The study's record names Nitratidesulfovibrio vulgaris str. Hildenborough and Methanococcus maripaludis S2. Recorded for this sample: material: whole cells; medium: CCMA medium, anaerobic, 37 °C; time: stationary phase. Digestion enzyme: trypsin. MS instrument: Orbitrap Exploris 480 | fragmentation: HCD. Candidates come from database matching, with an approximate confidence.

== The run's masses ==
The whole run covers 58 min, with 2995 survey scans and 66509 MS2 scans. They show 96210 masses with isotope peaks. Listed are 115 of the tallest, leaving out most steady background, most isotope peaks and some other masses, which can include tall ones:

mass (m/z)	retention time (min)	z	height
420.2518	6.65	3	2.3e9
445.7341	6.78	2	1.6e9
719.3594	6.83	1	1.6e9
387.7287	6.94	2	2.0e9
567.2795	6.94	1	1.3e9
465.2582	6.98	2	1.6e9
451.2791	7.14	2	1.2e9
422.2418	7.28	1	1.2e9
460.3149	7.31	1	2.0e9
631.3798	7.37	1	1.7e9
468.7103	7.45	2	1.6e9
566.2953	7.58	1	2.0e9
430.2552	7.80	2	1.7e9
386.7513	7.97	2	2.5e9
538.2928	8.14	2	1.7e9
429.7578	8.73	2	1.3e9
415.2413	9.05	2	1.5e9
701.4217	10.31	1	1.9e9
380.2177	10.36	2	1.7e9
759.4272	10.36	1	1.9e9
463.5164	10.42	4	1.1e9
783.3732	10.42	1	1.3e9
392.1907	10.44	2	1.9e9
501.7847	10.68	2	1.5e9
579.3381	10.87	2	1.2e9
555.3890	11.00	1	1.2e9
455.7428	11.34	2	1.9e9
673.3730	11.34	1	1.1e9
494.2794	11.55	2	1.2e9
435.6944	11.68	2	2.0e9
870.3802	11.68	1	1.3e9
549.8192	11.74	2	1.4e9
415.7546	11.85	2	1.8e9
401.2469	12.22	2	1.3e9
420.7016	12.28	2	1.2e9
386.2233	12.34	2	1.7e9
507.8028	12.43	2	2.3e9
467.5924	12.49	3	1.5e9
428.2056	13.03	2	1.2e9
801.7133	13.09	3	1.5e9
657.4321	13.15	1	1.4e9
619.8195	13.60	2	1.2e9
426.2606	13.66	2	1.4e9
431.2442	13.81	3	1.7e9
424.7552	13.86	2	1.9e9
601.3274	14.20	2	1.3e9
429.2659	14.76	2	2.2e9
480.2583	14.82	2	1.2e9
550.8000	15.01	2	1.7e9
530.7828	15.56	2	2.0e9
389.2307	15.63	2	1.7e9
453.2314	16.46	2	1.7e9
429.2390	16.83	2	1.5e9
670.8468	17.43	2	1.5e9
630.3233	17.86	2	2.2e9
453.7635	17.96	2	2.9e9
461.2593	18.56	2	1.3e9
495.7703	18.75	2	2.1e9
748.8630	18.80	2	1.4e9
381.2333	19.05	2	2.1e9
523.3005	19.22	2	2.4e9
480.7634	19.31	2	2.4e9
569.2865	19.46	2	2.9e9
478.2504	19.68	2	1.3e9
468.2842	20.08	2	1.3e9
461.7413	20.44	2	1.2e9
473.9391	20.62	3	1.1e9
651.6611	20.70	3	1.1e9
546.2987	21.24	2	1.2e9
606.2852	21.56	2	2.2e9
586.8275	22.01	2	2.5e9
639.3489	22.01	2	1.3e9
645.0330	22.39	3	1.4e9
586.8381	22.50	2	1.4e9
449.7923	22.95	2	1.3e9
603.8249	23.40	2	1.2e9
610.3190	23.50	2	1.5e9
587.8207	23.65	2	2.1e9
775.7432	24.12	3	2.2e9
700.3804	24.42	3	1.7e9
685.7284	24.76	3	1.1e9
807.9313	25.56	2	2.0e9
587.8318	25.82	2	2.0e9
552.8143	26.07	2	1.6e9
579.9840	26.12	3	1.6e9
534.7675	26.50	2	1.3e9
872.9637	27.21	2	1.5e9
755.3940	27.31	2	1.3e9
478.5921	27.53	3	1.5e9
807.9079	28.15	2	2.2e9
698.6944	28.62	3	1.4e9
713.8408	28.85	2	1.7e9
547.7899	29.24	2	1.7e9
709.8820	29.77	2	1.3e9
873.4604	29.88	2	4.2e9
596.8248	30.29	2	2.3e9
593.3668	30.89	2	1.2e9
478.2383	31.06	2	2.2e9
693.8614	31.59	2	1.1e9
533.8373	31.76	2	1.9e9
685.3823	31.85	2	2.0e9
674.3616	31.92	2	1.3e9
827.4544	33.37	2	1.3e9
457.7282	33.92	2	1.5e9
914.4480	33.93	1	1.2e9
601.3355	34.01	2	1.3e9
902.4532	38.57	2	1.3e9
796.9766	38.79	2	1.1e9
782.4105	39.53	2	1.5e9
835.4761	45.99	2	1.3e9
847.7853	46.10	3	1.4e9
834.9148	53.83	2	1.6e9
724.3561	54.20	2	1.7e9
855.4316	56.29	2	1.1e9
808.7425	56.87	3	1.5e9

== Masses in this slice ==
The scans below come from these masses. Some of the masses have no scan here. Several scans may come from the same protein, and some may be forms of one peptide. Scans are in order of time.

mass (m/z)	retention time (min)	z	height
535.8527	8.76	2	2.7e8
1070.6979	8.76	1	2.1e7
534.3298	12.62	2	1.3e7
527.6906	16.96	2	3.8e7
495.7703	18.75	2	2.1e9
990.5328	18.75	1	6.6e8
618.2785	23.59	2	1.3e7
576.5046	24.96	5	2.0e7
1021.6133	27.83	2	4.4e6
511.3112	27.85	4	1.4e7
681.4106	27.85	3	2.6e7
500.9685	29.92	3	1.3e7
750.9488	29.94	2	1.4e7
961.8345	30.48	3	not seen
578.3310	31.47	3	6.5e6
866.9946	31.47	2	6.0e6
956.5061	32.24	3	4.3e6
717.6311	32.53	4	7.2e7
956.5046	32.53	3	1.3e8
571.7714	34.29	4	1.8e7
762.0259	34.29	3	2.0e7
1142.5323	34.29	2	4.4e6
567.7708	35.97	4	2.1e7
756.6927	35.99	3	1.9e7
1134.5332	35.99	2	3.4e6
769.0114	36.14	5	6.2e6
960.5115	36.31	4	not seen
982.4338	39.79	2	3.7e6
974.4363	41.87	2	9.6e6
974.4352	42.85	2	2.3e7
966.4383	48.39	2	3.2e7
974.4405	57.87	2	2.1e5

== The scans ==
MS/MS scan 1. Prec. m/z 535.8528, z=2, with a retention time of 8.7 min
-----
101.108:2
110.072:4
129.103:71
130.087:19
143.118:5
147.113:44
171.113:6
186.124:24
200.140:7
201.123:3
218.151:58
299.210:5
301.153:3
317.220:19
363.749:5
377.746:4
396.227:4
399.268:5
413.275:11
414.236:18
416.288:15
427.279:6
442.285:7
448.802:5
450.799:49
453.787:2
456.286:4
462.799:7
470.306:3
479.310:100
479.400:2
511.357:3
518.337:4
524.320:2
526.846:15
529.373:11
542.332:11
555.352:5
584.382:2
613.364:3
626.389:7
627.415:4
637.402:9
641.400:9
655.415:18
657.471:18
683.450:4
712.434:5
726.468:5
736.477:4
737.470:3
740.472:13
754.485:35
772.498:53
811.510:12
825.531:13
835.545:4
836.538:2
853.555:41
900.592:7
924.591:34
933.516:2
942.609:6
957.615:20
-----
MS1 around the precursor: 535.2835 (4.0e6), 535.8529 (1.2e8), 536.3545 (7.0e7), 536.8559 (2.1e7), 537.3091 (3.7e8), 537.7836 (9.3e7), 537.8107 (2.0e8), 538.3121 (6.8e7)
Interpreted peaks:
- 147.11: y(1)
- 218.15: y(2)
- 317.22: y(3)
- 416.29: y(4)
- 529.37: y(5)
- 657.47: y(6)
- 772.50: y(7)
- 900.59: y(8)
- 450.80: y(8)^2
- 957.62: y(9)
- 479.31: y(9)^2
- 171.11: b(2)
- 299.21: b(3)
- 414.24: b(4)
- 542.33: b(5)
- 655.42: b(6)
- 754.49: b(7)
- 377.75: b(7)^2
- 853.56: b(8)
- 427.28: b(8)^2
- 924.59: b(9)
- 462.80: b(9)^2
- 129.10: y(1)-H2O
- 130.09: y(1)-NH3
- 200.14: y(2)-H2O
- 201.12: y(2)-NH3
- 442.29: y(8)-NH3^2
- 470.31: y(9)-H2O^2
- 396.23: b(4)-H2O
- 524.32: b(5)-H2O
- 637.40: b(6)-H2O
- 736.48: b(7)-H2O
- 835.55: b(8)-H2O
- 143.12: a(2)
- 526.85: prec-H2O^2
- 186.12: internal GK
- 301.15: internal GKD
- 456.29: internal DKIV
- 101.11: imm K
Peptide: LGKDKIVVAK
Match probability: 0.99
Also possible: none
Source protein: OmpA family protein (DVU_1422, Q72C62, Nitratidesulfovibrio vulgaris)

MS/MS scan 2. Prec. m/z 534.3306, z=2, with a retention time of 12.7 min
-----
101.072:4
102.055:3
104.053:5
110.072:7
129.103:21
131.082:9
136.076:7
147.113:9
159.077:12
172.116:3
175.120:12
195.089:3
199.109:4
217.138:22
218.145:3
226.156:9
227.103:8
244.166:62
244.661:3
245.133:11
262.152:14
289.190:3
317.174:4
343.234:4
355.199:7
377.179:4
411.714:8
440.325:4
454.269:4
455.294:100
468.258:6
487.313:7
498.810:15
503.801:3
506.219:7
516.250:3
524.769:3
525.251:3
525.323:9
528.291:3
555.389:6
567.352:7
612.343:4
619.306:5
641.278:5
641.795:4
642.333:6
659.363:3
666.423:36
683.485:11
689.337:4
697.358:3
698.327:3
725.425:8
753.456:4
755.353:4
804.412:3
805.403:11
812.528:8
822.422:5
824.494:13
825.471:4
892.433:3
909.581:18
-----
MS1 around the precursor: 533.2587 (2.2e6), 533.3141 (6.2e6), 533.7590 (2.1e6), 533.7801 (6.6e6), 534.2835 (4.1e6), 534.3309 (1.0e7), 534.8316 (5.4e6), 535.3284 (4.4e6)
Interpreted peaks:
- 147.11: y(1)
- 244.17: y(2)
- 343.23: y(3)
- 555.39: y(5)
- 683.49: y(6)
- 812.53: y(7)
- 909.58: y(8)
- 455.29: y(8)^2
- 498.81: y(9)^2
- 159.08: b(2)
- 612.34: b(6)
- 725.43: b(7)
- 824.49: b(8)
- 129.10: y(1)-H2O
- 226.16: y(2)-H2O
- 131.08: a(2)
- 525.32: prec-H2O^2
- 199.11: internal PE-CO
- 227.10: internal PE
- 355.20: internal PEK
- 440.33: internal KVLV
- 454.27: internal PEKV
- 567.35: internal PEKVL
- 666.42: internal PEKVLV
- 102.06: imm E
Peptide: ASPEKVLVPK
Match probability: 0.99
Also possible: none
Source protein: OmpA family protein (DVU_1422, Q72C62, Nitratidesulfovibrio vulgaris)

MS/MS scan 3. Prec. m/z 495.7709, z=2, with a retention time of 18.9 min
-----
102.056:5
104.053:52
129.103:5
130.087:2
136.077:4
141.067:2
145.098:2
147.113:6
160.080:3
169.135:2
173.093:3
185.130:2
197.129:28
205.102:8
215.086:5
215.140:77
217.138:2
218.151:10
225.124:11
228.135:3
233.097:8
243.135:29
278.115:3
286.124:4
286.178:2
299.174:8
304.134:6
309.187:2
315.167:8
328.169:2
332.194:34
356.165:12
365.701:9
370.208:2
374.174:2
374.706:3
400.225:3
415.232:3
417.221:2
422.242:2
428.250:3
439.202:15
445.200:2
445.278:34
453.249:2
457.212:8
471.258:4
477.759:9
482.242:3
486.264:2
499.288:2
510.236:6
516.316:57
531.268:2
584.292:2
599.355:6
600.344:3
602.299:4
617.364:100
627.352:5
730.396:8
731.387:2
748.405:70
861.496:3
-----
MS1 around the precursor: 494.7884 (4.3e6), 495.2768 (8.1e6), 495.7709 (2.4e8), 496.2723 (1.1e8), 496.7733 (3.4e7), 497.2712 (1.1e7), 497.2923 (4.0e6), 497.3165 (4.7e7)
Interpreted peaks:
- 147.11: y(1)
- 218.15: y(2)
- 332.19: y(3)
- 445.28: y(4)
- 516.32: y(5)
- 617.36: y(6)
- 309.19: y(6)^2
- 748.41: y(7)
- 374.71: y(7)^2
- 861.50: y(8)
- 243.14: b(2)
- 374.17: b(3)
- 129.10: y(1)-H2O
- 130.09: y(1)-NH3
- 315.17: y(3)-NH3
- 428.25: y(4)-NH3
- 499.29: y(5)-NH3
- 599.36: y(6)-H2O
- 600.34: y(6)-NH3
- 730.40: y(7)-H2O
- 365.70: y(7)-H2O^2
- 422.24: y(8)-H2O^2
- 225.12: b(2)-H2O
- 356.17: b(3)-H2O
- 457.21: b(4)-H2O
- 102.06: a(1)
- 215.14: a(2)
- 145.10: internal TA-CO
- 173.09: internal TA
- 185.13: internal AI
- 205.10: internal MT-CO
- 215.09: internal MT-H2O
- 228.14: internal IN
- 233.10: internal MT
- 286.12: internal MTA-H2O
- 286.18: internal TAI
- 299.17: internal AIN
- 304.13: internal MTA
- 370.21: internal AINA
- 417.22: internal LMTA
- 104.05: imm M
Peptide: ELMTAINAK
Match probability: 0.99
Also possible: none
Source protein: OmpA family protein (DVU_1422, Q72C62, Nitratidesulfovibrio vulgaris)

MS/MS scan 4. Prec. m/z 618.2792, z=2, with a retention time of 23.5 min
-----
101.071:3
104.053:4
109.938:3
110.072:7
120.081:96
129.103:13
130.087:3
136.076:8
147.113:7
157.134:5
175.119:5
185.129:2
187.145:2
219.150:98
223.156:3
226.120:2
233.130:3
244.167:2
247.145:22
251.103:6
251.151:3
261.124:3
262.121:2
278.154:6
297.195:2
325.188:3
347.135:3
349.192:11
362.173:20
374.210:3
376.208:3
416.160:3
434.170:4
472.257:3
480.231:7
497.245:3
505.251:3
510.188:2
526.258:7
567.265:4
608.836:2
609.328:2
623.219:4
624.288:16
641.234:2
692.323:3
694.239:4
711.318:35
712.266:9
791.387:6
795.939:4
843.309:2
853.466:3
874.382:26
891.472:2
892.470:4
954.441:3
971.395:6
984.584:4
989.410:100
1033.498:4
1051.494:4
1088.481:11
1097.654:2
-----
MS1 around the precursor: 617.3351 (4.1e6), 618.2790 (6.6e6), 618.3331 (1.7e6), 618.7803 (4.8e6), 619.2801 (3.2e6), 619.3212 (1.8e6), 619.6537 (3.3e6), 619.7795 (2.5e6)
Interpreted peaks:
- 147.11: y(1)
- 278.15: y(2)
- 349.19: y(3)
- 480.23: y(4)
- 567.27: y(5)
- 624.29: y(6)
- 711.32: y(7)
- 874.38: y(8)
- 989.41: y(9)
- 1088.48: y(10)
- 247.15: b(2)
- 362.17: b(3)
- 129.10: y(1)-H2O
- 130.09: y(1)-NH3
- 261.12: y(2)-NH3
- 971.40: y(9)-H2O
- 219.15: a(2)
- 251.10: internal YS
- 104.05: imm M
- 120.08: imm F
- 136.08: imm Y
Peptide: FVDYSGSMAMK
Match probability: 0.99
Also possible: none
Source protein: OmpA family protein (DVU_1422, Q72C62, Nitratidesulfovibrio vulgaris)

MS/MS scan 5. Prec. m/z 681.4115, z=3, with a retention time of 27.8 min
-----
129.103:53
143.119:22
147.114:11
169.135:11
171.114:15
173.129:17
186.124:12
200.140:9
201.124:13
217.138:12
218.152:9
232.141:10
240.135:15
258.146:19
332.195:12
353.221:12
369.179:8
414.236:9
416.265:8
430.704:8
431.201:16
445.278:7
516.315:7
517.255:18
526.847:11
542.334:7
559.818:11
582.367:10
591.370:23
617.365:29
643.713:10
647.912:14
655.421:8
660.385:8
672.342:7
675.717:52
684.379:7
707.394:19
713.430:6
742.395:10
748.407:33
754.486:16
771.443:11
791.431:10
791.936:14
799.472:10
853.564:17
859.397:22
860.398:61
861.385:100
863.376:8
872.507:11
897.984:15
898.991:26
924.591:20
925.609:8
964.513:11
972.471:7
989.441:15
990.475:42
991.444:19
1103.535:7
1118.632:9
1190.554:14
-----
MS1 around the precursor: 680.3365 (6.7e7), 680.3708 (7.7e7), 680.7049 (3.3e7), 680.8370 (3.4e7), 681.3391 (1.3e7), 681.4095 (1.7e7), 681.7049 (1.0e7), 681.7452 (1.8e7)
Compared with scan 1, this peptide measures about 971.52 Da heavier. The peaks in common include scan 1's b(4), b(5), b(6), b(7), b(8), b(9), y(1) and y(2).
Interpreted peaks:
- 147.11: y(1)
- 218.15: y(2)
- 332.20: y(3)
- 445.28: y(4)
- 516.32: y(5)
- 617.37: y(6)
- 748.41: y(7)
- 1118.63: y(10)
- 559.82: y(10)^2
- 872.51: y(16)^2
- 643.71: y(18)^3
- 171.11: b(2)
- 414.24: b(4)
- 542.33: b(5)
- 655.42: b(6)
- 754.49: b(7)
- 853.56: b(8)
- 924.59: b(9)
- 526.85: b(10)^2
- 591.37: b(11)^2
- 647.91: b(12)^2
- 713.43: b(13)^2
- 799.47: b(15)^2
- 129.10: y(1)-H2O
- 200.14: y(2)-H2O
- 201.12: y(2)-NH3
- 582.37: b(11)-H2O^2
- 143.12: a(2)
Peptide: LGKDKIVVAKELMTAINAK
Match probability: 0.99
Also possible: none
Source protein: OmpA family protein (DVU_1422, Q72C62, Nitratidesulfovibrio vulgaris)

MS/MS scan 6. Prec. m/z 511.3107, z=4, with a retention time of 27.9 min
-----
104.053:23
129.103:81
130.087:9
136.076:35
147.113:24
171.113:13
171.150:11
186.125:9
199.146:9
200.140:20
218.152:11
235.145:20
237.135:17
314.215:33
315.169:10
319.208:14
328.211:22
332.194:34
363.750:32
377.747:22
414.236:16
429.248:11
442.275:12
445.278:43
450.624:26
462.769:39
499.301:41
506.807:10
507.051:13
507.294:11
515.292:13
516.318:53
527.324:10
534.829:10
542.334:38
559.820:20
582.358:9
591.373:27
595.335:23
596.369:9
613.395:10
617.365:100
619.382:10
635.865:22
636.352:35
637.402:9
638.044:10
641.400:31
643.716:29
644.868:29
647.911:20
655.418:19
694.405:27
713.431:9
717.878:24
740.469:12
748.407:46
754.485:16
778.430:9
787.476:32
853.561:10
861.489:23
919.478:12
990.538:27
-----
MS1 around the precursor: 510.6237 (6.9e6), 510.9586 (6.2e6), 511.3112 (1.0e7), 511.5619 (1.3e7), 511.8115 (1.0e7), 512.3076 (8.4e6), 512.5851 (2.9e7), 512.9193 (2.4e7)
Same neutral mass as scan 5, in a different charge state and at about the same time. The peaks in common include that scan's y(2), y(3), y(4), y(5), y(6), y(7), y(10)^2 and y(18)^3.
Interpreted peaks:
- 147.11: y(1)
- 218.15: y(2)
- 332.19: y(3)
- 445.28: y(4)
- 516.32: y(5)
- 617.37: y(6)
- 748.41: y(7)
- 861.49: y(8)
- 990.54: y(9)
- 559.82: y(10)^2
- 595.34: y(11)^2
- 644.87: y(12)^2
- 694.41: y(13)^2
- 643.72: y(18)^3
- 171.11: b(2)
- 414.24: b(4)
- 542.33: b(5)
- 655.42: b(6)
- 328.21: b(6)^2
- 754.49: b(7)
- 377.75: b(7)^2
- 853.56: b(8)
- 591.37: b(11)^2
- 647.91: b(12)^2
- 713.43: b(13)^2
- 129.10: y(1)-H2O
- 130.09: y(1)-NH3
- 200.14: y(2)-H2O
- 315.17: y(3)-NH3
- 635.87: y(12)-H2O^2
- 636.35: y(12)-NH3^2
- 637.40: b(6)-H2O
- 319.21: b(6)-H2O^2
- 582.36: b(11)-H2O^2
- 506.81: prec-H2O^4
- 507.05: prec-NH3^4
- 171.15: internal VV-CO
- 186.13: internal GK
- 199.15: internal VV
- 429.25: internal GKDK
- 104.05: imm M
Peptide: LGKDKIVVAKELMTAINAK
Match probability: 0.99
Also possible: none
Source protein: OmpA family protein (DVU_1422, Q72C62, Nitratidesulfovibrio vulgaris)

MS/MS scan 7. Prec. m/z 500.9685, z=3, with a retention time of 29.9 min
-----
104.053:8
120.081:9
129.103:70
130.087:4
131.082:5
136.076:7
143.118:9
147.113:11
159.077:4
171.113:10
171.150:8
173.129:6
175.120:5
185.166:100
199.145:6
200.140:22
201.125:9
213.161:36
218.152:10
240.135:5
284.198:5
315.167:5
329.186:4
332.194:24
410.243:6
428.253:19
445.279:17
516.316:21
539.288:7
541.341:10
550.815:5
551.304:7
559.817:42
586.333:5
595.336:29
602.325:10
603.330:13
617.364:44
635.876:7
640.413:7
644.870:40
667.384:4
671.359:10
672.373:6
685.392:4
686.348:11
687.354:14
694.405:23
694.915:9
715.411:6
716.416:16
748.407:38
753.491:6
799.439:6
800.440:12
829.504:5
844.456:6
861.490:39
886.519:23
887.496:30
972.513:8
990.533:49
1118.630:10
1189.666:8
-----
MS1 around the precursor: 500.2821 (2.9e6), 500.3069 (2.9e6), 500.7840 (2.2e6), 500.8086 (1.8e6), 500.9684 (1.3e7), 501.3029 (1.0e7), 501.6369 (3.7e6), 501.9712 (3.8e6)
Compared with scan 3, this peptide measures about 510.36 Da heavier. Recurring here: scan 3's y(1), y(2), y(3), y(4), y(5), y(6), y(7) and y(8). Moved by the same mass: that scan's b(2) to 753.49 (b(7) here).
Interpreted peaks:
- 147.11: y(1)
- 218.15: y(2)
- 332.19: y(3)
- 445.28: y(4)
- 516.32: y(5)
- 617.36: y(6)
- 748.41: y(7)
- 861.49: y(8)
- 990.53: y(9)
- 1118.63: y(10)
- 559.82: y(10)^2
- 1189.67: y(11)
- 595.34: y(11)^2
- 644.87: y(12)^2
- 694.41: y(13)^2
- 213.16: b(2)
- 753.49: b(7)
- 129.10: y(1)-H2O
- 130.09: y(1)-NH3
- 200.14: y(2)-H2O
- 201.13: y(2)-NH3
- 315.17: y(3)-NH3
- 428.25: y(4)-NH3
- 844.46: y(8)-NH3
- 972.51: y(9)-H2O
- 550.82: y(10)-H2O^2
- 551.30: y(10)-NH3^2
- 586.33: y(11)-H2O^2
- 185.17: a(2)
- 143.12: internal VA-CO
- 171.11: internal VA
- 171.15: internal VV-CO
- 199.15: internal VV
- 329.19: internal AKE
- 104.05: imm M
Peptide: IVVAKELMTAINAK
Match probability: 0.99
Also possible: none
Source protein: OmpA family protein (DVU_1422, Q72C62, Nitratidesulfovibrio vulgaris)

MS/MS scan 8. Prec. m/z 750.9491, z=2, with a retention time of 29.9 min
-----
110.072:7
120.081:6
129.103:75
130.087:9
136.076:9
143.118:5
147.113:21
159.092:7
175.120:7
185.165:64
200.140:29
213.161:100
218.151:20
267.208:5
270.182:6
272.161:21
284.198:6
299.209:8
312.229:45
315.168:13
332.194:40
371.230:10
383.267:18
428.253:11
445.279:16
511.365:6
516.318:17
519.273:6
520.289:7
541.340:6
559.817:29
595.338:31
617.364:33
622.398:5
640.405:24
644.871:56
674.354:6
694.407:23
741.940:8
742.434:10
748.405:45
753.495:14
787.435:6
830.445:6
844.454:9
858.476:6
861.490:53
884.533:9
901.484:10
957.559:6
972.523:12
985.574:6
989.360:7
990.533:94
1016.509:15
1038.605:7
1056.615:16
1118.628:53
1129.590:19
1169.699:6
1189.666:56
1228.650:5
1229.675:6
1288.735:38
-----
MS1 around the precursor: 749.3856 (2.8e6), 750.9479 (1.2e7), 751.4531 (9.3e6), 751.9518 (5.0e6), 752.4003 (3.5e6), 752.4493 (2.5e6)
Same neutral mass as scan 7, at another charge and at about the same time. Recurring here: that scan's y(8), y(9), y(10), y(10)^2, y(11), y(11)^2, y(12)^2 and y(13)^2.
Interpreted peaks:
- 147.11: y(1)
- 218.15: y(2)
- 332.19: y(3)
- 445.28: y(4)
- 516.32: y(5)
- 617.36: y(6)
- 748.41: y(7)
- 861.49: y(8)
- 990.53: y(9)
- 1118.63: y(10)
- 559.82: y(10)^2
- 1189.67: y(11)
- 595.34: y(11)^2
- 1288.74: y(12)
- 644.87: y(12)^2
- 694.41: y(13)^2
- 213.16: b(2)
- 312.23: b(3)
- 383.27: b(4)
- 511.37: b(5)
- 640.41: b(6)
- 753.50: b(7)
- 884.53: b(8)
- 985.57: b(9)
- 1056.62: b(10)
- 1169.70: b(11)
- 129.10: y(1)-H2O
- 130.09: y(1)-NH3
- 200.14: y(2)-H2O
- 315.17: y(3)-NH3
- 428.25: y(4)-NH3
- 972.52: y(9)-H2O
- 622.40: b(6)-H2O
- 1038.61: b(10)-H2O
- 185.17: a(2)
- 741.94: prec-H2O^2
- 742.43: prec-NH3^2
- 270.18: internal VVA
- 299.21: internal VAK
- 371.23: internal KEL
Peptide: IVVAKELMTAINAK
Match probability: 0.99
Also possible: none
Source protein: OmpA family protein (DVU_1422, Q72C62, Nitratidesulfovibrio vulgaris)

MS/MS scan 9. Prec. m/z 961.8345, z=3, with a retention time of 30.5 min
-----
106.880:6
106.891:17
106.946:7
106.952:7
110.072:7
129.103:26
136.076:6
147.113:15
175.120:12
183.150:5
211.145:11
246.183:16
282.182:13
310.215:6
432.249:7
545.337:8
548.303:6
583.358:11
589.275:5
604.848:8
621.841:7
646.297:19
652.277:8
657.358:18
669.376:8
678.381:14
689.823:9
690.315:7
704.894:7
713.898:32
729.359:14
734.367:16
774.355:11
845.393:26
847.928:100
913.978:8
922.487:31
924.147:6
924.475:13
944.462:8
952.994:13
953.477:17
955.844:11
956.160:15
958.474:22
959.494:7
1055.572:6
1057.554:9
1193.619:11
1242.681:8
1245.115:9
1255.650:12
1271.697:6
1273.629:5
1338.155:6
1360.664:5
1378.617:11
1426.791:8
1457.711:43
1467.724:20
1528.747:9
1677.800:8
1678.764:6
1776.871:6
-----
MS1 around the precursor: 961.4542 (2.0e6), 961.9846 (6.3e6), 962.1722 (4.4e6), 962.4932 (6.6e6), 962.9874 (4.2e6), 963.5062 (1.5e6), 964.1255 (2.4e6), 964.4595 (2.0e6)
Interpreted peaks:
- 175.12: y(1)
- 589.28: y(4)
- 646.30: y(5)
- 774.36: y(6)
- 845.39: y(7)
- 958.47: y(8)
- 1057.55: y(9)
- 1273.63: y(11)
- 1360.66: y(12)
- 1457.71: y(13)
- 729.36: y(13)^2
- 1528.75: y(14)
- 1776.87: y(16)
- 1245.12: y(23)^2
- 924.15: y(26)^3
- 211.15: b(2)
- 282.18: b(3)
- 604.85: b(12)^2
- 678.38: b(13)^2
- 1426.79: b(14)
- 713.90: b(14)^2
- 913.98: b(18)^2
- 1055.57: b(21)^2
- 669.38: b(13)-H2O^2
- 704.89: b(14)-H2O^2
- 183.15: a(2)
- 956.16: prec-NH3^3
- 110.07: imm H
- 136.08: imm Y
- 924.48: y(26)^3 M+1
Peptide: IPALGYKGGLHTFAPSSEVIAQGPW(ox)DR
Match probability: 0.65
Also possible: IPALGYKGGLHTFAPSSEVIAQGP(ox)WDR (0.10)
Localization is not certain.
Source protein: OmpA family protein (DVU_1422, Q72C62, Nitratidesulfovibrio vulgaris), if the peptide is right

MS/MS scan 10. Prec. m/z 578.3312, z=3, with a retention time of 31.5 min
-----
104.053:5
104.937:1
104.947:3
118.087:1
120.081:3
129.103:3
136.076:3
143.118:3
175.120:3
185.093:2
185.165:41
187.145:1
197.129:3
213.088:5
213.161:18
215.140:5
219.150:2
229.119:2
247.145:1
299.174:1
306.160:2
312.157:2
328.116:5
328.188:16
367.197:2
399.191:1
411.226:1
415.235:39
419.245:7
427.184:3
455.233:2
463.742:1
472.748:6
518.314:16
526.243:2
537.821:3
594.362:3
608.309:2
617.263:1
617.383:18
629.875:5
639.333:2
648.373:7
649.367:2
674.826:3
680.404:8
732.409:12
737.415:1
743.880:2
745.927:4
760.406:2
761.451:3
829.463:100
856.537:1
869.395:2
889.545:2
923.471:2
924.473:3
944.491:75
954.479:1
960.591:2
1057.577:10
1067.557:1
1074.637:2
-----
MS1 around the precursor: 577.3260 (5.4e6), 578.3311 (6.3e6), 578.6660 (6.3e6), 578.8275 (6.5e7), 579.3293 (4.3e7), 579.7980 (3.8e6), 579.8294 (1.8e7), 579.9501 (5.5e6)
Relative to scan 3, the neutral mass is about 742.44 Da heavier. Moved by the same mass, divided by the ion's charge: scan 3's y(1) to 889.55 (y(8) here), y(2) to 960.59 (y(9) here), y(3) to 1074.64 (y(10) here), y(6)^2 to 680.40 (y(13)^2 here), y(7)^2 to 745.93 (y(14)^2 here).
Interpreted peaks:
- 367.20: y(3)
- 648.37: y(6)
- 761.45: y(7)
- 889.55: y(8)
- 960.59: y(9)
- 1074.64: y(10)
- 537.82: y(10)^2
- 594.36: y(11)^2
- 629.88: y(12)^2
- 680.40: y(13)^2
- 745.93: y(14)^2
- 129.10: y(1)-H2O
- 737.42: y(14)-NH3^2
- 215.14: a(2)
- 104.05: imm M
- 136.08: imm Y
Peptide: ELMTAINAKIPALGYK
Match probability: 0.90
Also possible: none
Source protein: OmpA family protein (DVU_1422, Q72C62, Nitratidesulfovibrio vulgaris)
Probably mixed in: VLDPDVVLMR [z=2] - y(1) 175.12, b(2) 213.16, y(2) 306.16, b(3) 328.19, y(3) 419.25, y(4) 518.31, y(5) 617.38, b(6) 639.33, y(6) 732.41, y(7) 829.46, y(8) 944.49, y(9) 1057.58

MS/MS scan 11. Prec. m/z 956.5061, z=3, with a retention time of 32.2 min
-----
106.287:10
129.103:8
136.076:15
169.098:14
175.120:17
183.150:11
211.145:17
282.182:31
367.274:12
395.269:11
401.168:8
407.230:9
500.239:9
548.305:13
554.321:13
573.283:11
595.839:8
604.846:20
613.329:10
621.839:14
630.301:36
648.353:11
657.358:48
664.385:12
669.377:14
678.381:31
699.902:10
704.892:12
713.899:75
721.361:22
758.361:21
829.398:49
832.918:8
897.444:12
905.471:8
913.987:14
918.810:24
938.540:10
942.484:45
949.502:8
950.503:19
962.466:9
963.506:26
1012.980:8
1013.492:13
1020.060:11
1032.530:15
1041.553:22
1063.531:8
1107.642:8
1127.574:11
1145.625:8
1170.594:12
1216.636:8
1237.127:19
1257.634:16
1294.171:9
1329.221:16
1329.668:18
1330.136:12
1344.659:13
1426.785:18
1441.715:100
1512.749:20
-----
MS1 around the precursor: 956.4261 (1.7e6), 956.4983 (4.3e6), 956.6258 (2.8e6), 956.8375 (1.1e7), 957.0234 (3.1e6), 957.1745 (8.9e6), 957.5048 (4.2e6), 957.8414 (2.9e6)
Interpreted peaks:
- 175.12: y(1)
- 573.28: y(4)
- 630.30: y(5)
- 758.36: y(6)
- 829.40: y(7)
- 942.48: y(8)
- 1041.55: y(9)
- 1170.59: y(10)
- 1257.63: y(11)
- 1344.66: y(12)
- 1441.72: y(13)
- 721.36: y(13)^2
- 1512.75: y(14)
- 1237.13: y(23)^2
- 918.81: y(26)^3
- 211.15: b(2)
- 282.18: b(3)
- 395.27: b(4)
- 1107.64: b(11)
- 554.32: b(11)^2
- 604.85: b(12)^2
- 678.38: b(13)^2
- 1426.79: b(14)
- 713.90: b(14)^2
- 913.99: b(18)^2
- 963.51: b(19)^2
- 1020.06: b(20)^2
- 595.84: b(12)-H2O^2
- 669.38: b(13)-H2O^2
- 704.89: b(14)-H2O^2
- 905.47: b(18)-NH3^2
- 183.15: a(2)
- 367.27: a(4)
- 950.50: prec-H2O^3
- 169.10: internal PA
- 401.17: internal PSSE
- 500.24: internal PSSEV
- 136.08: imm Y
Peptide: IPALGYKGGLHTFAPSSEVIAQGPWDR
Match probability: 0.99
Also possible: none
Source protein: OmpA family protein (DVU_1422, Q72C62, Nitratidesulfovibrio vulgaris)

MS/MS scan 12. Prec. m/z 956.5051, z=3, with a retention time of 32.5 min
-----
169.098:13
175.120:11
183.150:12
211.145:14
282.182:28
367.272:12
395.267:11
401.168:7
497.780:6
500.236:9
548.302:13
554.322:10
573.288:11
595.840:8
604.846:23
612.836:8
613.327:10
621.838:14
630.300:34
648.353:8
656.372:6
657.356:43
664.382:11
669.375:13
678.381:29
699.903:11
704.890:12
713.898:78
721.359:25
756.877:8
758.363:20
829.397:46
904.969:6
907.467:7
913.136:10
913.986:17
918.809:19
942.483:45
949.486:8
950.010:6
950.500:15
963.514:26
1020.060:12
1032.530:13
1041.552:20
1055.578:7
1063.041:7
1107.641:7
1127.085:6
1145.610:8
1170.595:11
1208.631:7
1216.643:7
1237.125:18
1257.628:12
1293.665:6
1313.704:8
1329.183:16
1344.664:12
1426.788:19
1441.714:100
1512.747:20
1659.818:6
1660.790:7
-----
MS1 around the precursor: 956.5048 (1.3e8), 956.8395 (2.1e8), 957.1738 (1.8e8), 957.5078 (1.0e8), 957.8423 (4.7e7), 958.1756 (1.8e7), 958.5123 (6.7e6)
Same precursor as scan 11 and at about the same time. Shared peaks include scan 11's y(10), y(11), y(12), y(13), y(13)^2, y(14), y(23)^2 and y(26)^3.
Interpreted peaks:
- 175.12: y(1)
- 630.30: y(5)
- 758.36: y(6)
- 829.40: y(7)
- 942.48: y(8)
- 1041.55: y(9)
- 1170.60: y(10)
- 1257.63: y(11)
- 1344.66: y(12)
- 1441.71: y(13)
- 721.36: y(13)^2
- 1512.75: y(14)
- 756.88: y(14)^2
- 1659.82: y(15)
- 1063.04: y(20)^2
- 1127.09: y(21)^2
- 1237.13: y(23)^2
- 1293.67: y(24)^2
- 1329.18: y(25)^2
- 918.81: y(26)^3
- 211.15: b(2)
- 282.18: b(3)
- 395.27: b(4)
- 1107.64: b(11)
- 554.32: b(11)^2
- 604.85: b(12)^2
- 678.38: b(13)^2
- 1426.79: b(14)
- 713.90: b(14)^2
- 913.99: b(18)^2
- 963.51: b(19)^2
- 1020.06: b(20)^2
- 1055.58: b(21)^2
- 595.84: b(12)-H2O^2
- 669.38: b(13)-H2O^2
- 704.89: b(14)-H2O^2
- 904.97: b(18)-H2O^2
- 183.15: a(2)
- 367.27: a(4)
- 950.50: prec-H2O^3
- 169.10: internal PA
- 401.17: internal PSSE
- 500.24: internal PSSEV
Peptide: IPALGYKGGLHTFAPSSEVIAQGPWDR
Match probability: 0.99
Also possible: none
Source protein: OmpA family protein (DVU_1422, Q72C62, Nitratidesulfovibrio vulgaris)

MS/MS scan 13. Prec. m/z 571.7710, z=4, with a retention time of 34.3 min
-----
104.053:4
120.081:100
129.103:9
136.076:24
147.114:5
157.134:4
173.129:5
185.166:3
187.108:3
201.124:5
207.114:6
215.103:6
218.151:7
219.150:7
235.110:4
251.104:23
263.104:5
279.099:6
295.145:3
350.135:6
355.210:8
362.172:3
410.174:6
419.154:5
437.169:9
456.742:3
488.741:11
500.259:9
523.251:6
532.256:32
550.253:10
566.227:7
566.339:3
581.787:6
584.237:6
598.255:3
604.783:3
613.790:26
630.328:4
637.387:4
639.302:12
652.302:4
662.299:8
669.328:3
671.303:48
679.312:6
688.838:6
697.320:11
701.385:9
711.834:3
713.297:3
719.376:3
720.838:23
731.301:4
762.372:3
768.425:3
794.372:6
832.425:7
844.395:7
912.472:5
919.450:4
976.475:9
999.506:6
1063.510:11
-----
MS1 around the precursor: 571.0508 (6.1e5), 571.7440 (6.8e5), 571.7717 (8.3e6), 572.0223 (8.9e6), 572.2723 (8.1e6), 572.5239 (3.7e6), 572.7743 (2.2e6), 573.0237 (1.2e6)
Interpreted peaks:
- 147.11: y(1)
- 218.15: y(2)
- 355.21: y(3)
- 701.39: y(6)
- 832.43: y(7)
- 919.45: y(8)
- 976.48: y(9)
- 488.74: y(9)^2
- 1063.51: y(10)
- 532.26: y(10)^2
- 613.79: y(11)^2
- 671.30: y(12)^2
- 720.84: y(13)^2
- 794.37: y(14)^2
- 201.12: b(2)
- 550.25: b(5)
- 697.32: b(6)
- 844.40: b(7)
- 129.10: y(1)-H2O
- 768.43: y(7)-CH4SO
- 912.47: y(9)-CH4SO
- 456.74: y(9)-CH4SO^2
- 999.51: y(10)-CH4SO
- 500.26: y(10)-CH4SO^2
- 523.25: y(10)-H2O^2
- 581.79: y(11)-CH4SO^2
- 604.78: y(11)-H2O^2
- 639.30: y(12)-CH4SO^2
- 662.30: y(12)-H2O^2
- 688.84: y(13)-CH4SO^2
- 711.83: y(13)-H2O^2
- 762.37: y(14)-CH4SO^2
- 679.31: b(6)-H2O
- 173.13: a(2)
- 669.33: a(6)
- 187.11: internal VD-CO
- 207.11: internal SF-CO
- 215.10: internal VD
- 235.11: internal SF
- 251.10: internal YS
- 263.10: internal FD
- 279.10: internal DY
- 295.15: internal FF
- 350.14: internal SFD
- 362.17: internal FVD
- 410.17: internal FDF
- 437.17: internal SSFD
- 104.05: imm M
- 120.08: imm F
- 136.08: imm Y
Peptide: ISSFDFFVDYSGSMAM(ox)KHAK
Match probability: 0.95
Also possible: none
Source protein: OmpA family protein (DVU_1422, Q72C62, Nitratidesulfovibrio vulgaris)

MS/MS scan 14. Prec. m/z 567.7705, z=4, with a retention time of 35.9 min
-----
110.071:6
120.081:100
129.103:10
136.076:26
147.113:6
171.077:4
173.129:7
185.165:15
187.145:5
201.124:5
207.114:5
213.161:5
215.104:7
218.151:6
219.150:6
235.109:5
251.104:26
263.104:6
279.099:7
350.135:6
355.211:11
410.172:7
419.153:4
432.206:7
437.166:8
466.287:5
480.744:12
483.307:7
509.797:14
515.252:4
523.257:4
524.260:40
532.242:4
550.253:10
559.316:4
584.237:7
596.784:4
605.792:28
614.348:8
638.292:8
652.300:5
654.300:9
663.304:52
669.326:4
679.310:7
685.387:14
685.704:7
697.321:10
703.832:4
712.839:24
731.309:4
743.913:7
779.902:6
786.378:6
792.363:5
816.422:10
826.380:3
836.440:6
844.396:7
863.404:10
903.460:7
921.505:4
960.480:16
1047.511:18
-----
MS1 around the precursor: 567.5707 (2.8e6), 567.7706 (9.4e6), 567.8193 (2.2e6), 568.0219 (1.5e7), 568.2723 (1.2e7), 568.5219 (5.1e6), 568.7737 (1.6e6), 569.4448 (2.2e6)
Compared with scan 13, the neutral mass is about 16.00 Da lighter. Recurring here: that scan's b(2), b(5), b(6), b(7), y(1), y(2) and y(3). Shifted by that mass, divided by the ion's charge: scan 13's y(6) to 685.39, y(7) to 816.42, y(8) to 903.46, y(9) to 960.48, y(9)^2 to 480.74.
Interpreted peaks:
- 147.11: y(1)
- 218.15: y(2)
- 355.21: y(3)
- 483.31: y(4)
- 614.35: y(5)
- 685.39: y(6)
- 816.42: y(7)
- 903.46: y(8)
- 960.48: y(9)
- 480.74: y(9)^2
- 1047.51: y(10)
- 524.26: y(10)^2
- 605.79: y(11)^2
- 663.30: y(12)^2
- 712.84: y(13)^2
- 786.38: y(14)^2
- 201.12: b(2)
- 550.25: b(5)
- 697.32: b(6)
- 844.40: b(7)
- 129.10: y(1)-H2O
- 515.25: y(10)-H2O^2
- 596.78: y(11)-H2O^2
- 654.30: y(12)-H2O^2
- 703.83: y(13)-H2O^2
- 532.24: b(5)-H2O
- 679.31: b(6)-H2O
- 826.38: b(7)-H2O
- 173.13: a(2)
- 669.33: a(6)
- 207.11: internal SF-CO
- 215.10: internal VD
- 235.11: internal SF
- 251.10: internal YS
- 263.10: internal FD
- 279.10: internal DY
- 350.14: internal SFD
- 410.17: internal FDF
- 437.17: internal SSFD
- 110.07: imm H
- 120.08: imm F
- 136.08: imm Y
Peptide: ISSFDFFVDYSGSMAMKHAK
Match probability: 0.99
Also possible: none
Source protein: OmpA family protein (DVU_1422, Q72C62, Nitratidesulfovibrio vulgaris)

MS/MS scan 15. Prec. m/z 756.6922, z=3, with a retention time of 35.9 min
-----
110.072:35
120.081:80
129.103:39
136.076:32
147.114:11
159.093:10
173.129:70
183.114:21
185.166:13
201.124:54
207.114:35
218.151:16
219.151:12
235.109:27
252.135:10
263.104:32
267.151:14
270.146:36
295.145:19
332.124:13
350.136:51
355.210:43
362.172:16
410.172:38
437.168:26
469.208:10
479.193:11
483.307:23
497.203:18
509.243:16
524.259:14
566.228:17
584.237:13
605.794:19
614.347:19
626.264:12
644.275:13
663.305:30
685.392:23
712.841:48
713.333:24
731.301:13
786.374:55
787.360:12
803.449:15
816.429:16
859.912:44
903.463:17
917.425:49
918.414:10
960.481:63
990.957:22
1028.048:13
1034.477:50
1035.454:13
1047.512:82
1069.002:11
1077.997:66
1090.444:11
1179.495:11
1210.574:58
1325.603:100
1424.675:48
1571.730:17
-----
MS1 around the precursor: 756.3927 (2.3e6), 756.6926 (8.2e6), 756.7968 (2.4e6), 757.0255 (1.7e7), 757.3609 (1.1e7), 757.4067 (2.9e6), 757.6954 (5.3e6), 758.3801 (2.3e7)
The same neutral mass as scan 14, in a different charge state and at about the same time. Recurring here: that scan's y(8), y(9), y(10), y(10)^2, y(11)^2, y(12)^2, y(13)^2 and y(14)^2.
Interpreted peaks:
- 147.11: y(1)
- 218.15: y(2)
- 355.21: y(3)
- 483.31: y(4)
- 614.35: y(5)
- 685.39: y(6)
- 816.43: y(7)
- 903.46: y(8)
- 960.48: y(9)
- 1047.51: y(10)
- 524.26: y(10)^2
- 1210.57: y(11)
- 605.79: y(11)^2
- 1325.60: y(12)
- 663.31: y(12)^2
- 1424.68: y(13)
- 712.84: y(13)^2
- 1571.73: y(14)
- 786.37: y(14)^2
- 859.91: y(15)^2
- 917.43: y(16)^2
- 990.96: y(17)^2
- 1034.48: y(18)^2
- 1078.00: y(19)^2
- 201.12: b(2)
- 129.10: y(1)-H2O
- 183.11: b(2)-H2O
- 270.15: b(3)-H2O
- 173.13: a(2)
- 207.11: internal SF-CO
- 235.11: internal SF
- 263.10: internal FD
- 267.15: internal FF-CO
- 295.15: internal FF
- 332.12: internal SFD-H2O
- 350.14: internal SFD
- 362.17: internal FVD
- 410.17: internal FDF
- 437.17: internal SSFD
- 497.20: internal SFDF
- 509.24: internal DFFV
- 110.07: imm H
- 120.08: imm F
- 136.08: imm Y
Peptide: ISSFDFFVDYSGSMAMKHAK
Match probability: 0.99
Also possible: none
Source protein: OmpA family protein (DVU_1422, Q72C62, Nitratidesulfovibrio vulgaris)

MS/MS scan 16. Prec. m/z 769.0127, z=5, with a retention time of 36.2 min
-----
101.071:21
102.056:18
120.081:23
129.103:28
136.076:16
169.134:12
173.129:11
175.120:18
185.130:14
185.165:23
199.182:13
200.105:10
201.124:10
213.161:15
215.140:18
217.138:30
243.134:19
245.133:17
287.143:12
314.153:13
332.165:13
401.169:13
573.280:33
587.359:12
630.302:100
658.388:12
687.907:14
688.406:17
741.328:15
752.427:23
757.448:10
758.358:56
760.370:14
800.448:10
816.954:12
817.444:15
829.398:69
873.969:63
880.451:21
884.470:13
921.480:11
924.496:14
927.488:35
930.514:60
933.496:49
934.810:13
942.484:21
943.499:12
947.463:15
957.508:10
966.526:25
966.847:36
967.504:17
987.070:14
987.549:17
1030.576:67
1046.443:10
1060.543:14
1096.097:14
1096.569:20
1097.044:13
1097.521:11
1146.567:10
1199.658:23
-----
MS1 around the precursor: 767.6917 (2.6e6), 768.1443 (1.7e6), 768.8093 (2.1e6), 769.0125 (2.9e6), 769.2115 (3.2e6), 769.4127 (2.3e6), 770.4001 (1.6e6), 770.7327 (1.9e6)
Interpreted peaks:
- 175.12: y(1)
- 573.28: y(4)
- 287.14: y(4)^2
- 630.30: y(5)
- 758.36: y(6)
- 829.40: y(7)
- 942.48: y(8)
- 243.13: b(2)
- 1199.66: b(23)^2
- 933.50: b(27)^3
- 966.53: b(28)^3
- 741.33: y(6)-NH3
- 102.06: a(1)
- 215.14: a(2)
- 401.17: internal PSSE
- 101.07: imm Q
- 120.08: imm F
- 136.08: imm Y
Peptide: ELMTAINAKIPALGYKGGLHTFAPSSEVIAQGPWDR picked at isotope +2
Match probability: 0.90
Also possible: none
Source protein: OmpA family protein (DVU_1422, Q72C62, Nitratidesulfovibrio vulgaris)

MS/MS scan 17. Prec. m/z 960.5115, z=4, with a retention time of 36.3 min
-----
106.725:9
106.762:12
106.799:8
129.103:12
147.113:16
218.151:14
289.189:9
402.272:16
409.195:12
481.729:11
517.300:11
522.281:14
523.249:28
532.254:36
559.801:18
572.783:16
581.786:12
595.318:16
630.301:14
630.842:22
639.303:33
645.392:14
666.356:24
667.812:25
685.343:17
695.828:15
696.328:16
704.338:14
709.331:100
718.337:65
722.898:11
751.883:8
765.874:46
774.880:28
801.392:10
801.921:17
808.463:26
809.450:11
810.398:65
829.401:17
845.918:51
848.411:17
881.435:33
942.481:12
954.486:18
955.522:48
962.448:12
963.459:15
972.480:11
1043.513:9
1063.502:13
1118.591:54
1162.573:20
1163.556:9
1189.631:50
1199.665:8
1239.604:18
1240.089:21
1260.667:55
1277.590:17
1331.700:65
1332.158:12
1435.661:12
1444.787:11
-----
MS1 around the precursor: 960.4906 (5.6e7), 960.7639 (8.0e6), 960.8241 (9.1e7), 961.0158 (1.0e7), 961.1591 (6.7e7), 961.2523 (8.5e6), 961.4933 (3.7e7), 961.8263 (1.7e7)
Compared with scan 11, the neutral mass is about 971.52 Da heavier. Recurring here: scan 11's y(5), y(7) and y(8). Shifted by that mass, divided by the ion's charge: that scan's b(14)^2 to 1199.67 (b(23)^2 here).
Interpreted peaks:
- 630.30: y(5)
- 829.40: y(7)
- 942.48: y(8)
- 1199.67: b(23)^2
- 1239.60: y(11)-H2O
Peptide: ELMTAINAKIPALGYKGGLHTFAPSSEVIAQGPWDR
Match probability: 0.60
Also possible: none
Source protein: OmpA family protein (DVU_1422, Q72C62, Nitratidesulfovibrio vulgaris), if the peptide is right
Probably mixed in: RHDIYYNTVDGTLAAAYFYKDLAAK [z=3] - y(1) 147.11, y(2) 218.15, y(3) 289.19, y(4) 402.27, b(3) 409.20, y(5) 517.30, b(4) 522.28, y(6) 645.39, b(5) 685.34, b(6) 848.41, y(8) 955.52, b(7) 962.45, b(8) 1063.50, y(9) 1118.59, y(10) 1189.63, y(11) 1260.67, b(10) 1277.59, y(12) 1331.70, b(12) 1435.66, y(13) 1444.79

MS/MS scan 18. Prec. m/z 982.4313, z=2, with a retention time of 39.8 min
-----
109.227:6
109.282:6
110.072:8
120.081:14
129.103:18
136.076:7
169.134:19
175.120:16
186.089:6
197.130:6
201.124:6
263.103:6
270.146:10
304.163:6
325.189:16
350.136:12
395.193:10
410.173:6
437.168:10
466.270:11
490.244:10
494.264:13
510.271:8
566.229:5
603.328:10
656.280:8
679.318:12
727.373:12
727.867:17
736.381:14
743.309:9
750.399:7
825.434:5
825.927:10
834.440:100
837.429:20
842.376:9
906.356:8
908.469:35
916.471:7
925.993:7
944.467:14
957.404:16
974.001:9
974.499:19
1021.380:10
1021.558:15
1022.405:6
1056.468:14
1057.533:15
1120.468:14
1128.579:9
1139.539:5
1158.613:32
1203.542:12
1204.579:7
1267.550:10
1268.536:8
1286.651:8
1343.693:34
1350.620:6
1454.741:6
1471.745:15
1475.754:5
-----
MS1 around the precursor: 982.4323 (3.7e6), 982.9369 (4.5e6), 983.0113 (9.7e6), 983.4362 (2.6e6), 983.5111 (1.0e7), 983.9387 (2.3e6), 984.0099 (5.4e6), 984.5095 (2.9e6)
Against scan 13, this peptide measures about 320.21 Da lighter. Shared peaks include scan 13's b(2). Moved by the same mass: that scan's y(9) to 656.28 (y(6) here), y(10) to 743.31 (y(7) here).
Interpreted peaks:
- 656.28: y(6)
- 743.31: y(7)
- 906.36: y(8)
- 1021.38: y(9)
- 1120.47: y(10)
- 1267.55: y(11)
- 201.12: b(2)
- 129.10: y(1)-H2O
- 842.38: y(8)-CH4SO
- 957.40: y(9)-CH4SO
- 1056.47: y(10)-CH4SO
- 270.15: b(3)-H2O
- 679.32: b(6)-H2O
- 1203.54: b(10)-H2O
- 120.08: imm F
- 136.08: imm Y
Peptide: ISSFDFFVDYSGSM(ox)AM(ox)K
Match probability: 0.90
Also possible: none
Source protein: OmpA family protein (DVU_1422, Q72C62, Nitratidesulfovibrio vulgaris)

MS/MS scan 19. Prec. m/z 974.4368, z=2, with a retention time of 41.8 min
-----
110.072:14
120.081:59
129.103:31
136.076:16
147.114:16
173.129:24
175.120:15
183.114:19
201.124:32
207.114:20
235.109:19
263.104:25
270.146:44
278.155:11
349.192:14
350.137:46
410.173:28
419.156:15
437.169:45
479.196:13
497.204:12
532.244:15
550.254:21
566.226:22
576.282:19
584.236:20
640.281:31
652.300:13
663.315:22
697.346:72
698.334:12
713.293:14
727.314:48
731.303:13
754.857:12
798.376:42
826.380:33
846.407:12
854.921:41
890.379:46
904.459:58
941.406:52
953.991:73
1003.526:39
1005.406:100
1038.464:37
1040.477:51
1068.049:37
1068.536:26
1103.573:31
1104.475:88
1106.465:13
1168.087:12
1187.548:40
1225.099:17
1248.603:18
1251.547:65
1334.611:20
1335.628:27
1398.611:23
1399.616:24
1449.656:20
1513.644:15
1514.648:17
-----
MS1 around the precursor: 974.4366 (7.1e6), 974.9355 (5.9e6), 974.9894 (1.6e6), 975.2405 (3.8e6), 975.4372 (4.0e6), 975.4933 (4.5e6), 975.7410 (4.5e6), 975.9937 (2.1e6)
Against scan 18, the neutral mass is about 15.99 Da lighter. Shared peaks include that scan's b(2). Shifted by that mass: scan 18's y(6) to 640.28, y(7) to 727.31, y(8) to 890.38, y(9) to 1005.41, y(10) to 1104.48.
Interpreted peaks:
- 147.11: y(1)
- 278.16: y(2)
- 349.19: y(3)
- 640.28: y(6)
- 727.31: y(7)
- 890.38: y(8)
- 1005.41: y(9)
- 1104.48: y(10)
- 1251.55: y(11)
- 1398.61: y(12)
- 1513.64: y(13)
- 201.12: b(2)
- 550.25: b(5)
- 129.10: y(1)-H2O
- 576.28: y(6)-CH4SO
- 663.32: y(7)-CH4SO
- 941.41: y(9)-CH4SO
- 1187.55: y(11)-CH4SO
- 1334.61: y(12)-CH4SO
- 183.11: b(2)-H2O
- 270.15: b(3)-H2O
- 532.24: b(5)-H2O
- 826.38: b(7)-H2O
- 1040.48: b(9)-H2O
- 173.13: a(2)
- 207.11: internal SF-CO
- 235.11: internal SF
- 263.10: internal FD
- 350.14: internal SFD
- 410.17: internal FDF
- 437.17: internal SSFD
- 497.20: internal SFDF
- 120.08: imm F
- 136.08: imm Y
- 1399.62: y(12) M+1
- 1514.65: y(13) M+1
Peptide: ISSFDFFVDYSGSM(ox)AMK
Match probability: 0.99
Also possible: none
Source protein: OmpA family protein (DVU_1422, Q72C62, Nitratidesulfovibrio vulgaris)

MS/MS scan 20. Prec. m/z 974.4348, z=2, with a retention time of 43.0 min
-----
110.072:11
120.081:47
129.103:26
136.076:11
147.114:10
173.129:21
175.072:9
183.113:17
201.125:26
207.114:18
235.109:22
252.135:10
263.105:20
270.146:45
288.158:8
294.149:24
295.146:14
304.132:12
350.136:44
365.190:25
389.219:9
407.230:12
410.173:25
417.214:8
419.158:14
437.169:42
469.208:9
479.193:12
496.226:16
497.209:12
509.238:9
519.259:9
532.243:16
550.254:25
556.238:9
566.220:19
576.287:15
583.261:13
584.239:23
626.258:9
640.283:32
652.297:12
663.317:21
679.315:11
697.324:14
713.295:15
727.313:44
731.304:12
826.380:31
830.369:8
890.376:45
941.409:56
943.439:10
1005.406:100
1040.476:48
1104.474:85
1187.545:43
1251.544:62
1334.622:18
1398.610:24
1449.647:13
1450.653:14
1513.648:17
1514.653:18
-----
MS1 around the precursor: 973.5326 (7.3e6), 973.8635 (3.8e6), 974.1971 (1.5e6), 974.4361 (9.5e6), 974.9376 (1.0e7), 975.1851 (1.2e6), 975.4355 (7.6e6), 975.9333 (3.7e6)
The same precursor as scan 19. A modification may sit on another residue here, which would move the fragments between the two sites. The peaks in common include that scan's y(6), y(7), y(8), y(9), y(10), y(11), y(12) and y(13).
Interpreted peaks:
- 147.11: y(1)
- 294.15: y(2)
- 365.19: y(3)
- 496.23: y(4)
- 583.26: y(5)
- 640.28: y(6)
- 727.31: y(7)
- 890.38: y(8)
- 1005.41: y(9)
- 1104.47: y(10)
- 1251.54: y(11)
- 1398.61: y(12)
- 1513.65: y(13)
- 201.13: b(2)
- 288.16: b(3)
- 550.25: b(5)
- 697.32: b(6)
- 129.10: y(1)-H2O
- 519.26: y(5)-CH4SO
- 576.29: y(6)-CH4SO
- 663.32: y(7)-CH4SO
- 941.41: y(9)-CH4SO
- 1187.55: y(11)-CH4SO
- 1334.62: y(12)-CH4SO
- 1449.65: y(13)-CH4SO
- 183.11: b(2)-H2O
- 270.15: b(3)-H2O
- 417.21: b(4)-H2O
- 532.24: b(5)-H2O
- 679.32: b(6)-H2O
- 826.38: b(7)-H2O
- 1040.48: b(9)-H2O
- 173.13: a(2)
- 175.07: internal SS
- 207.11: internal SF-CO
- 235.11: internal SF
- 263.11: internal FD
- 295.15: internal FF
- 350.14: internal SFD
- 410.17: internal FDF
- 437.17: internal SSFD
- 497.21: internal SFDF
- 509.24: internal DFFV
- 120.08: imm F
- 136.08: imm Y
- 1450.65: y(13)-CH4SO M+1
- 1514.65: y(13) M+1
Peptide: ISSFDFFVDYSGSMAM(ox)K
Match probability: 0.99
Also possible: none
Source protein: OmpA family protein (DVU_1422, Q72C62, Nitratidesulfovibrio vulgaris)

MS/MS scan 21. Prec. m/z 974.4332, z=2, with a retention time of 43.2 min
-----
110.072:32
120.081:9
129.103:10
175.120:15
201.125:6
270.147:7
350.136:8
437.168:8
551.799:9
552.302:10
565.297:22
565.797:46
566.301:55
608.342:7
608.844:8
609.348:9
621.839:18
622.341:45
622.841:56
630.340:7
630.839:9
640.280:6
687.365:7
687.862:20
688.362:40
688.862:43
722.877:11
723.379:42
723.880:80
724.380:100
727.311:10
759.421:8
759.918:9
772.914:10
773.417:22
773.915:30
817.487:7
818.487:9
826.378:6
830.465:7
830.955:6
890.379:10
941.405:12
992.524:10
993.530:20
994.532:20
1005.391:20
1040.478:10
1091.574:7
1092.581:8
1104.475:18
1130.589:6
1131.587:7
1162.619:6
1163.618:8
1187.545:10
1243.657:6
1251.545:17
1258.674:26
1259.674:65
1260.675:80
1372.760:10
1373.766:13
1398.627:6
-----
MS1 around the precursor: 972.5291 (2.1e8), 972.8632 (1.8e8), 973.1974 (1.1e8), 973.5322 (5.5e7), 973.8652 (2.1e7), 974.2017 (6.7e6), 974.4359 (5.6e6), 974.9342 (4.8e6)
Interpreted peaks:
- 640.28: y(6)
- 727.31: y(7)
- 890.38: y(8)
- 1005.39: y(9)
- 1104.48: y(10)
- 1251.55: y(11)
- 1398.63: y(12)
- 201.13: b(2)
- 129.10: y(1)-H2O
- 941.41: y(9)-CH4SO
- 1187.55: y(11)-CH4SO
- 270.15: b(3)-H2O
- 826.38: b(7)-H2O
- 1040.48: b(9)-H2O
- 120.08: imm F
Peptide: ISSFDFFVDYSGSMAM(ox)K
Match probability: 0.50
Also possible: ISSFDFFVDYSGSM(ox)AMK (0.40)
Localization is not certain.
Source protein: OmpA family protein (DVU_1422, Q72C62, Nitratidesulfovibrio vulgaris)

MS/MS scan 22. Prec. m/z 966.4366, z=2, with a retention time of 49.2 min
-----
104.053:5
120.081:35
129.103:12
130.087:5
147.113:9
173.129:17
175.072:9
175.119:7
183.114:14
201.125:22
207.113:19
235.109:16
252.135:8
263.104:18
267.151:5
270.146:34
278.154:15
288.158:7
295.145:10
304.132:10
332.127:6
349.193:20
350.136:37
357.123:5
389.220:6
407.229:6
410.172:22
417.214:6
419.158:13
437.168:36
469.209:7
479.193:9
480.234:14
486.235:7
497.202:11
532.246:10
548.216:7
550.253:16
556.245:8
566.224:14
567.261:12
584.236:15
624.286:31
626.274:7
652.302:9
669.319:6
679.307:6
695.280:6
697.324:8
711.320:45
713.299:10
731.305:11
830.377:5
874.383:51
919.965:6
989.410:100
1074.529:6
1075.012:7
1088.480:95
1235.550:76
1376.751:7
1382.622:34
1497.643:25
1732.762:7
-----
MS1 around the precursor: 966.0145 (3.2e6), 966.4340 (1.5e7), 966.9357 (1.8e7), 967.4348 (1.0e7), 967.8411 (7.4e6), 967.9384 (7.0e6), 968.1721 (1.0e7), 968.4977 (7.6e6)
Compared with scan 20, the neutral mass is about 16.00 Da lighter. Recurring here: that scan's b(2), b(3), b(5), b(6) and y(1). Moved by the same mass: that scan's y(2) to 278.15, y(3) to 349.19, y(4) to 480.23, y(5) to 567.26, y(6) to 624.29.
Interpreted peaks:
- 147.11: y(1)
- 278.15: y(2)
- 349.19: y(3)
- 480.23: y(4)
- 567.26: y(5)
- 624.29: y(6)
- 711.32: y(7)
- 874.38: y(8)
- 989.41: y(9)
- 1088.48: y(10)
- 1235.55: y(11)
- 1382.62: y(12)
- 1497.64: y(13)
- 201.13: b(2)
- 288.16: b(3)
- 550.25: b(5)
- 697.32: b(6)
- 129.10: y(1)-H2O
- 130.09: y(1)-NH3
- 183.11: b(2)-H2O
- 270.15: b(3)-H2O
- 417.21: b(4)-H2O
- 532.25: b(5)-H2O
- 679.31: b(6)-H2O
- 173.13: a(2)
- 175.07: internal SS
- 207.11: internal SF-CO
- 235.11: internal SF
- 263.10: internal FD
- 267.15: internal FF-CO
- 295.15: internal FF
- 332.13: internal SFD-H2O
- 350.14: internal SFD
- 410.17: internal FDF
- 437.17: internal SSFD
- 497.20: internal SFDF
- 104.05: imm M
- 120.08: imm F
Peptide: ISSFDFFVDYSGSMAMK
Match probability: 0.99
Also possible: none
Source protein: OmpA family protein (DVU_1422, Q72C62, Nitratidesulfovibrio vulgaris)

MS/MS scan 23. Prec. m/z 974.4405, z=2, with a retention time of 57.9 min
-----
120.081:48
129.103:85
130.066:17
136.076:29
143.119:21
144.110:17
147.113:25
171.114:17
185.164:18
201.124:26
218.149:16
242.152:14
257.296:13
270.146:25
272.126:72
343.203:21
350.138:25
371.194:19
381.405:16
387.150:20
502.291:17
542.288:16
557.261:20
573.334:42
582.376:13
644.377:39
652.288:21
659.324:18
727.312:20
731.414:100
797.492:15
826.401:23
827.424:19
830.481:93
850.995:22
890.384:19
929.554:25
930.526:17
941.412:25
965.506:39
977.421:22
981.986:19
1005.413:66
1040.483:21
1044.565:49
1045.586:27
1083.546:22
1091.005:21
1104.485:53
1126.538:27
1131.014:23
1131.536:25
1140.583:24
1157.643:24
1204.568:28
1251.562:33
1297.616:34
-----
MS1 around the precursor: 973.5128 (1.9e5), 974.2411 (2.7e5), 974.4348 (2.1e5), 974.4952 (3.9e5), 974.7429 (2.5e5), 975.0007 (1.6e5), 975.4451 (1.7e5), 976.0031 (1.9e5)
Interpreted peaks:
- 147.11: y(1)
- 727.31: y(7)
- 890.38: y(8)
- 1005.41: y(9)
- 1104.49: y(10)
- 1251.56: y(11)
- 201.12: b(2)
- 129.10: y(1)-H2O
- 941.41: y(9)-CH4SO
- 270.15: b(3)-H2O
- 826.40: b(7)-H2O
- 1040.48: b(9)-H2O
- 350.14: internal SFD
- 120.08: imm F
- 136.08: imm Y
Peptide: ISSFDFFVDYSGSM(ox)AMK
Match probability: 0.50
Also possible: ISSFDFFVDYSGSMAM(ox)K (0.40)
Localization is not certain.
Source protein: OmpA family protein (DVU_1422, Q72C62, Nitratidesulfovibrio vulgaris)

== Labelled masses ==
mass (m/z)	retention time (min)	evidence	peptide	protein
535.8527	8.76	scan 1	LGKDKIVVAK	OmpA family protein (Q72C62)
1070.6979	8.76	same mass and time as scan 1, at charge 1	LGKDKIVVAK	OmpA family protein (Q72C62)
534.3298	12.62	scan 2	ASPEKVLVPK	OmpA family protein (Q72C62)
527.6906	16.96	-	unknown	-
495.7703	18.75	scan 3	ELMTAINAK	OmpA family protein (Q72C62)
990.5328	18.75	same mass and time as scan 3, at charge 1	ELMTAINAK	OmpA family protein (Q72C62)
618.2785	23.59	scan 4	FVDYSGSMAMK	OmpA family protein (Q72C62)
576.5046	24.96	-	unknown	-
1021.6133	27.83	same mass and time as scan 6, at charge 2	LGKDKIVVAKELMTAINAK	OmpA family protein (Q72C62)
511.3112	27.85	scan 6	LGKDKIVVAKELMTAINAK	OmpA family protein (Q72C62)
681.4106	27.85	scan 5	LGKDKIVVAKELMTAINAK	OmpA family protein (Q72C62)
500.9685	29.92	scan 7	IVVAKELMTAINAK	OmpA family protein (Q72C62)
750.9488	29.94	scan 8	IVVAKELMTAINAK	OmpA family protein (Q72C62)
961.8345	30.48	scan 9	IPALGYKGGLHTFAPSSEVIAQGPW(ox)DR (uncertain)	OmpA family protein (Q72C62), if the peptide is right
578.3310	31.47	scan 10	ELMTAINAKIPALGYK	OmpA family protein (Q72C62)
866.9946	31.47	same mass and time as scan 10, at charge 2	ELMTAINAKIPALGYK	OmpA family protein (Q72C62)
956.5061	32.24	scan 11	IPALGYKGGLHTFAPSSEVIAQGPWDR	OmpA family protein (Q72C62)
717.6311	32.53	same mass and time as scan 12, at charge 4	IPALGYKGGLHTFAPSSEVIAQGPWDR	OmpA family protein (Q72C62)
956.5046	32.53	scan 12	IPALGYKGGLHTFAPSSEVIAQGPWDR	OmpA family protein (Q72C62)
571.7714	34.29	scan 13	ISSFDFFVDYSGSMAM(ox)KHAK	OmpA family protein (Q72C62)
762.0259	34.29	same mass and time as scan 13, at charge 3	ISSFDFFVDYSGSMAM(ox)KHAK	OmpA family protein (Q72C62)
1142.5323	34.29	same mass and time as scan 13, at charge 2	ISSFDFFVDYSGSMAM(ox)KHAK	OmpA family protein (Q72C62)
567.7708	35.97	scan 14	ISSFDFFVDYSGSMAMKHAK	OmpA family protein (Q72C62)
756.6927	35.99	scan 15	ISSFDFFVDYSGSMAMKHAK	OmpA family protein (Q72C62)
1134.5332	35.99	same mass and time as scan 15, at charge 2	ISSFDFFVDYSGSMAMKHAK	OmpA family protein (Q72C62)
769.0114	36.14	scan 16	ELMTAINAKIPALGYKGGLHTFAPSSEVIAQGPWDR picked at isotope +2	OmpA family protein (Q72C62)
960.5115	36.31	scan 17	ELMTAINAKIPALGYKGGLHTFAPSSEVIAQGPWDR (uncertain)	OmpA family protein (Q72C62), if the peptide is right
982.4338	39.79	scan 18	ISSFDFFVDYSGSM(ox)AM(ox)K	OmpA family protein (Q72C62)
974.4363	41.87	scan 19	ISSFDFFVDYSGSM(ox)AMK	OmpA family protein (Q72C62)
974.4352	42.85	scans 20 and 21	ISSFDFFVDYSGSMAM(ox)K	OmpA family protein (Q72C62)
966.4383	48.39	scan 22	ISSFDFFVDYSGSMAMK	OmpA family protein (Q72C62)
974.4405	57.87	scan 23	ISSFDFFVDYSGSM(ox)AMK (site uncertain)	OmpA family protein (Q72C62)

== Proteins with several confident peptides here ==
- Scans 1, 2, 3, 4, 5, 6, 7, 8, 10, 11, 12, 13, 14, 15, 16, 18, 19, 20, 21, 22 and 23: 11 peptides of OmpA family protein (DVU_1422, Q72C62, Nitratidesulfovibrio vulgaris). These scans cover residues 37-112 of its 357 residues. Scans 9 and 17 may belong here too.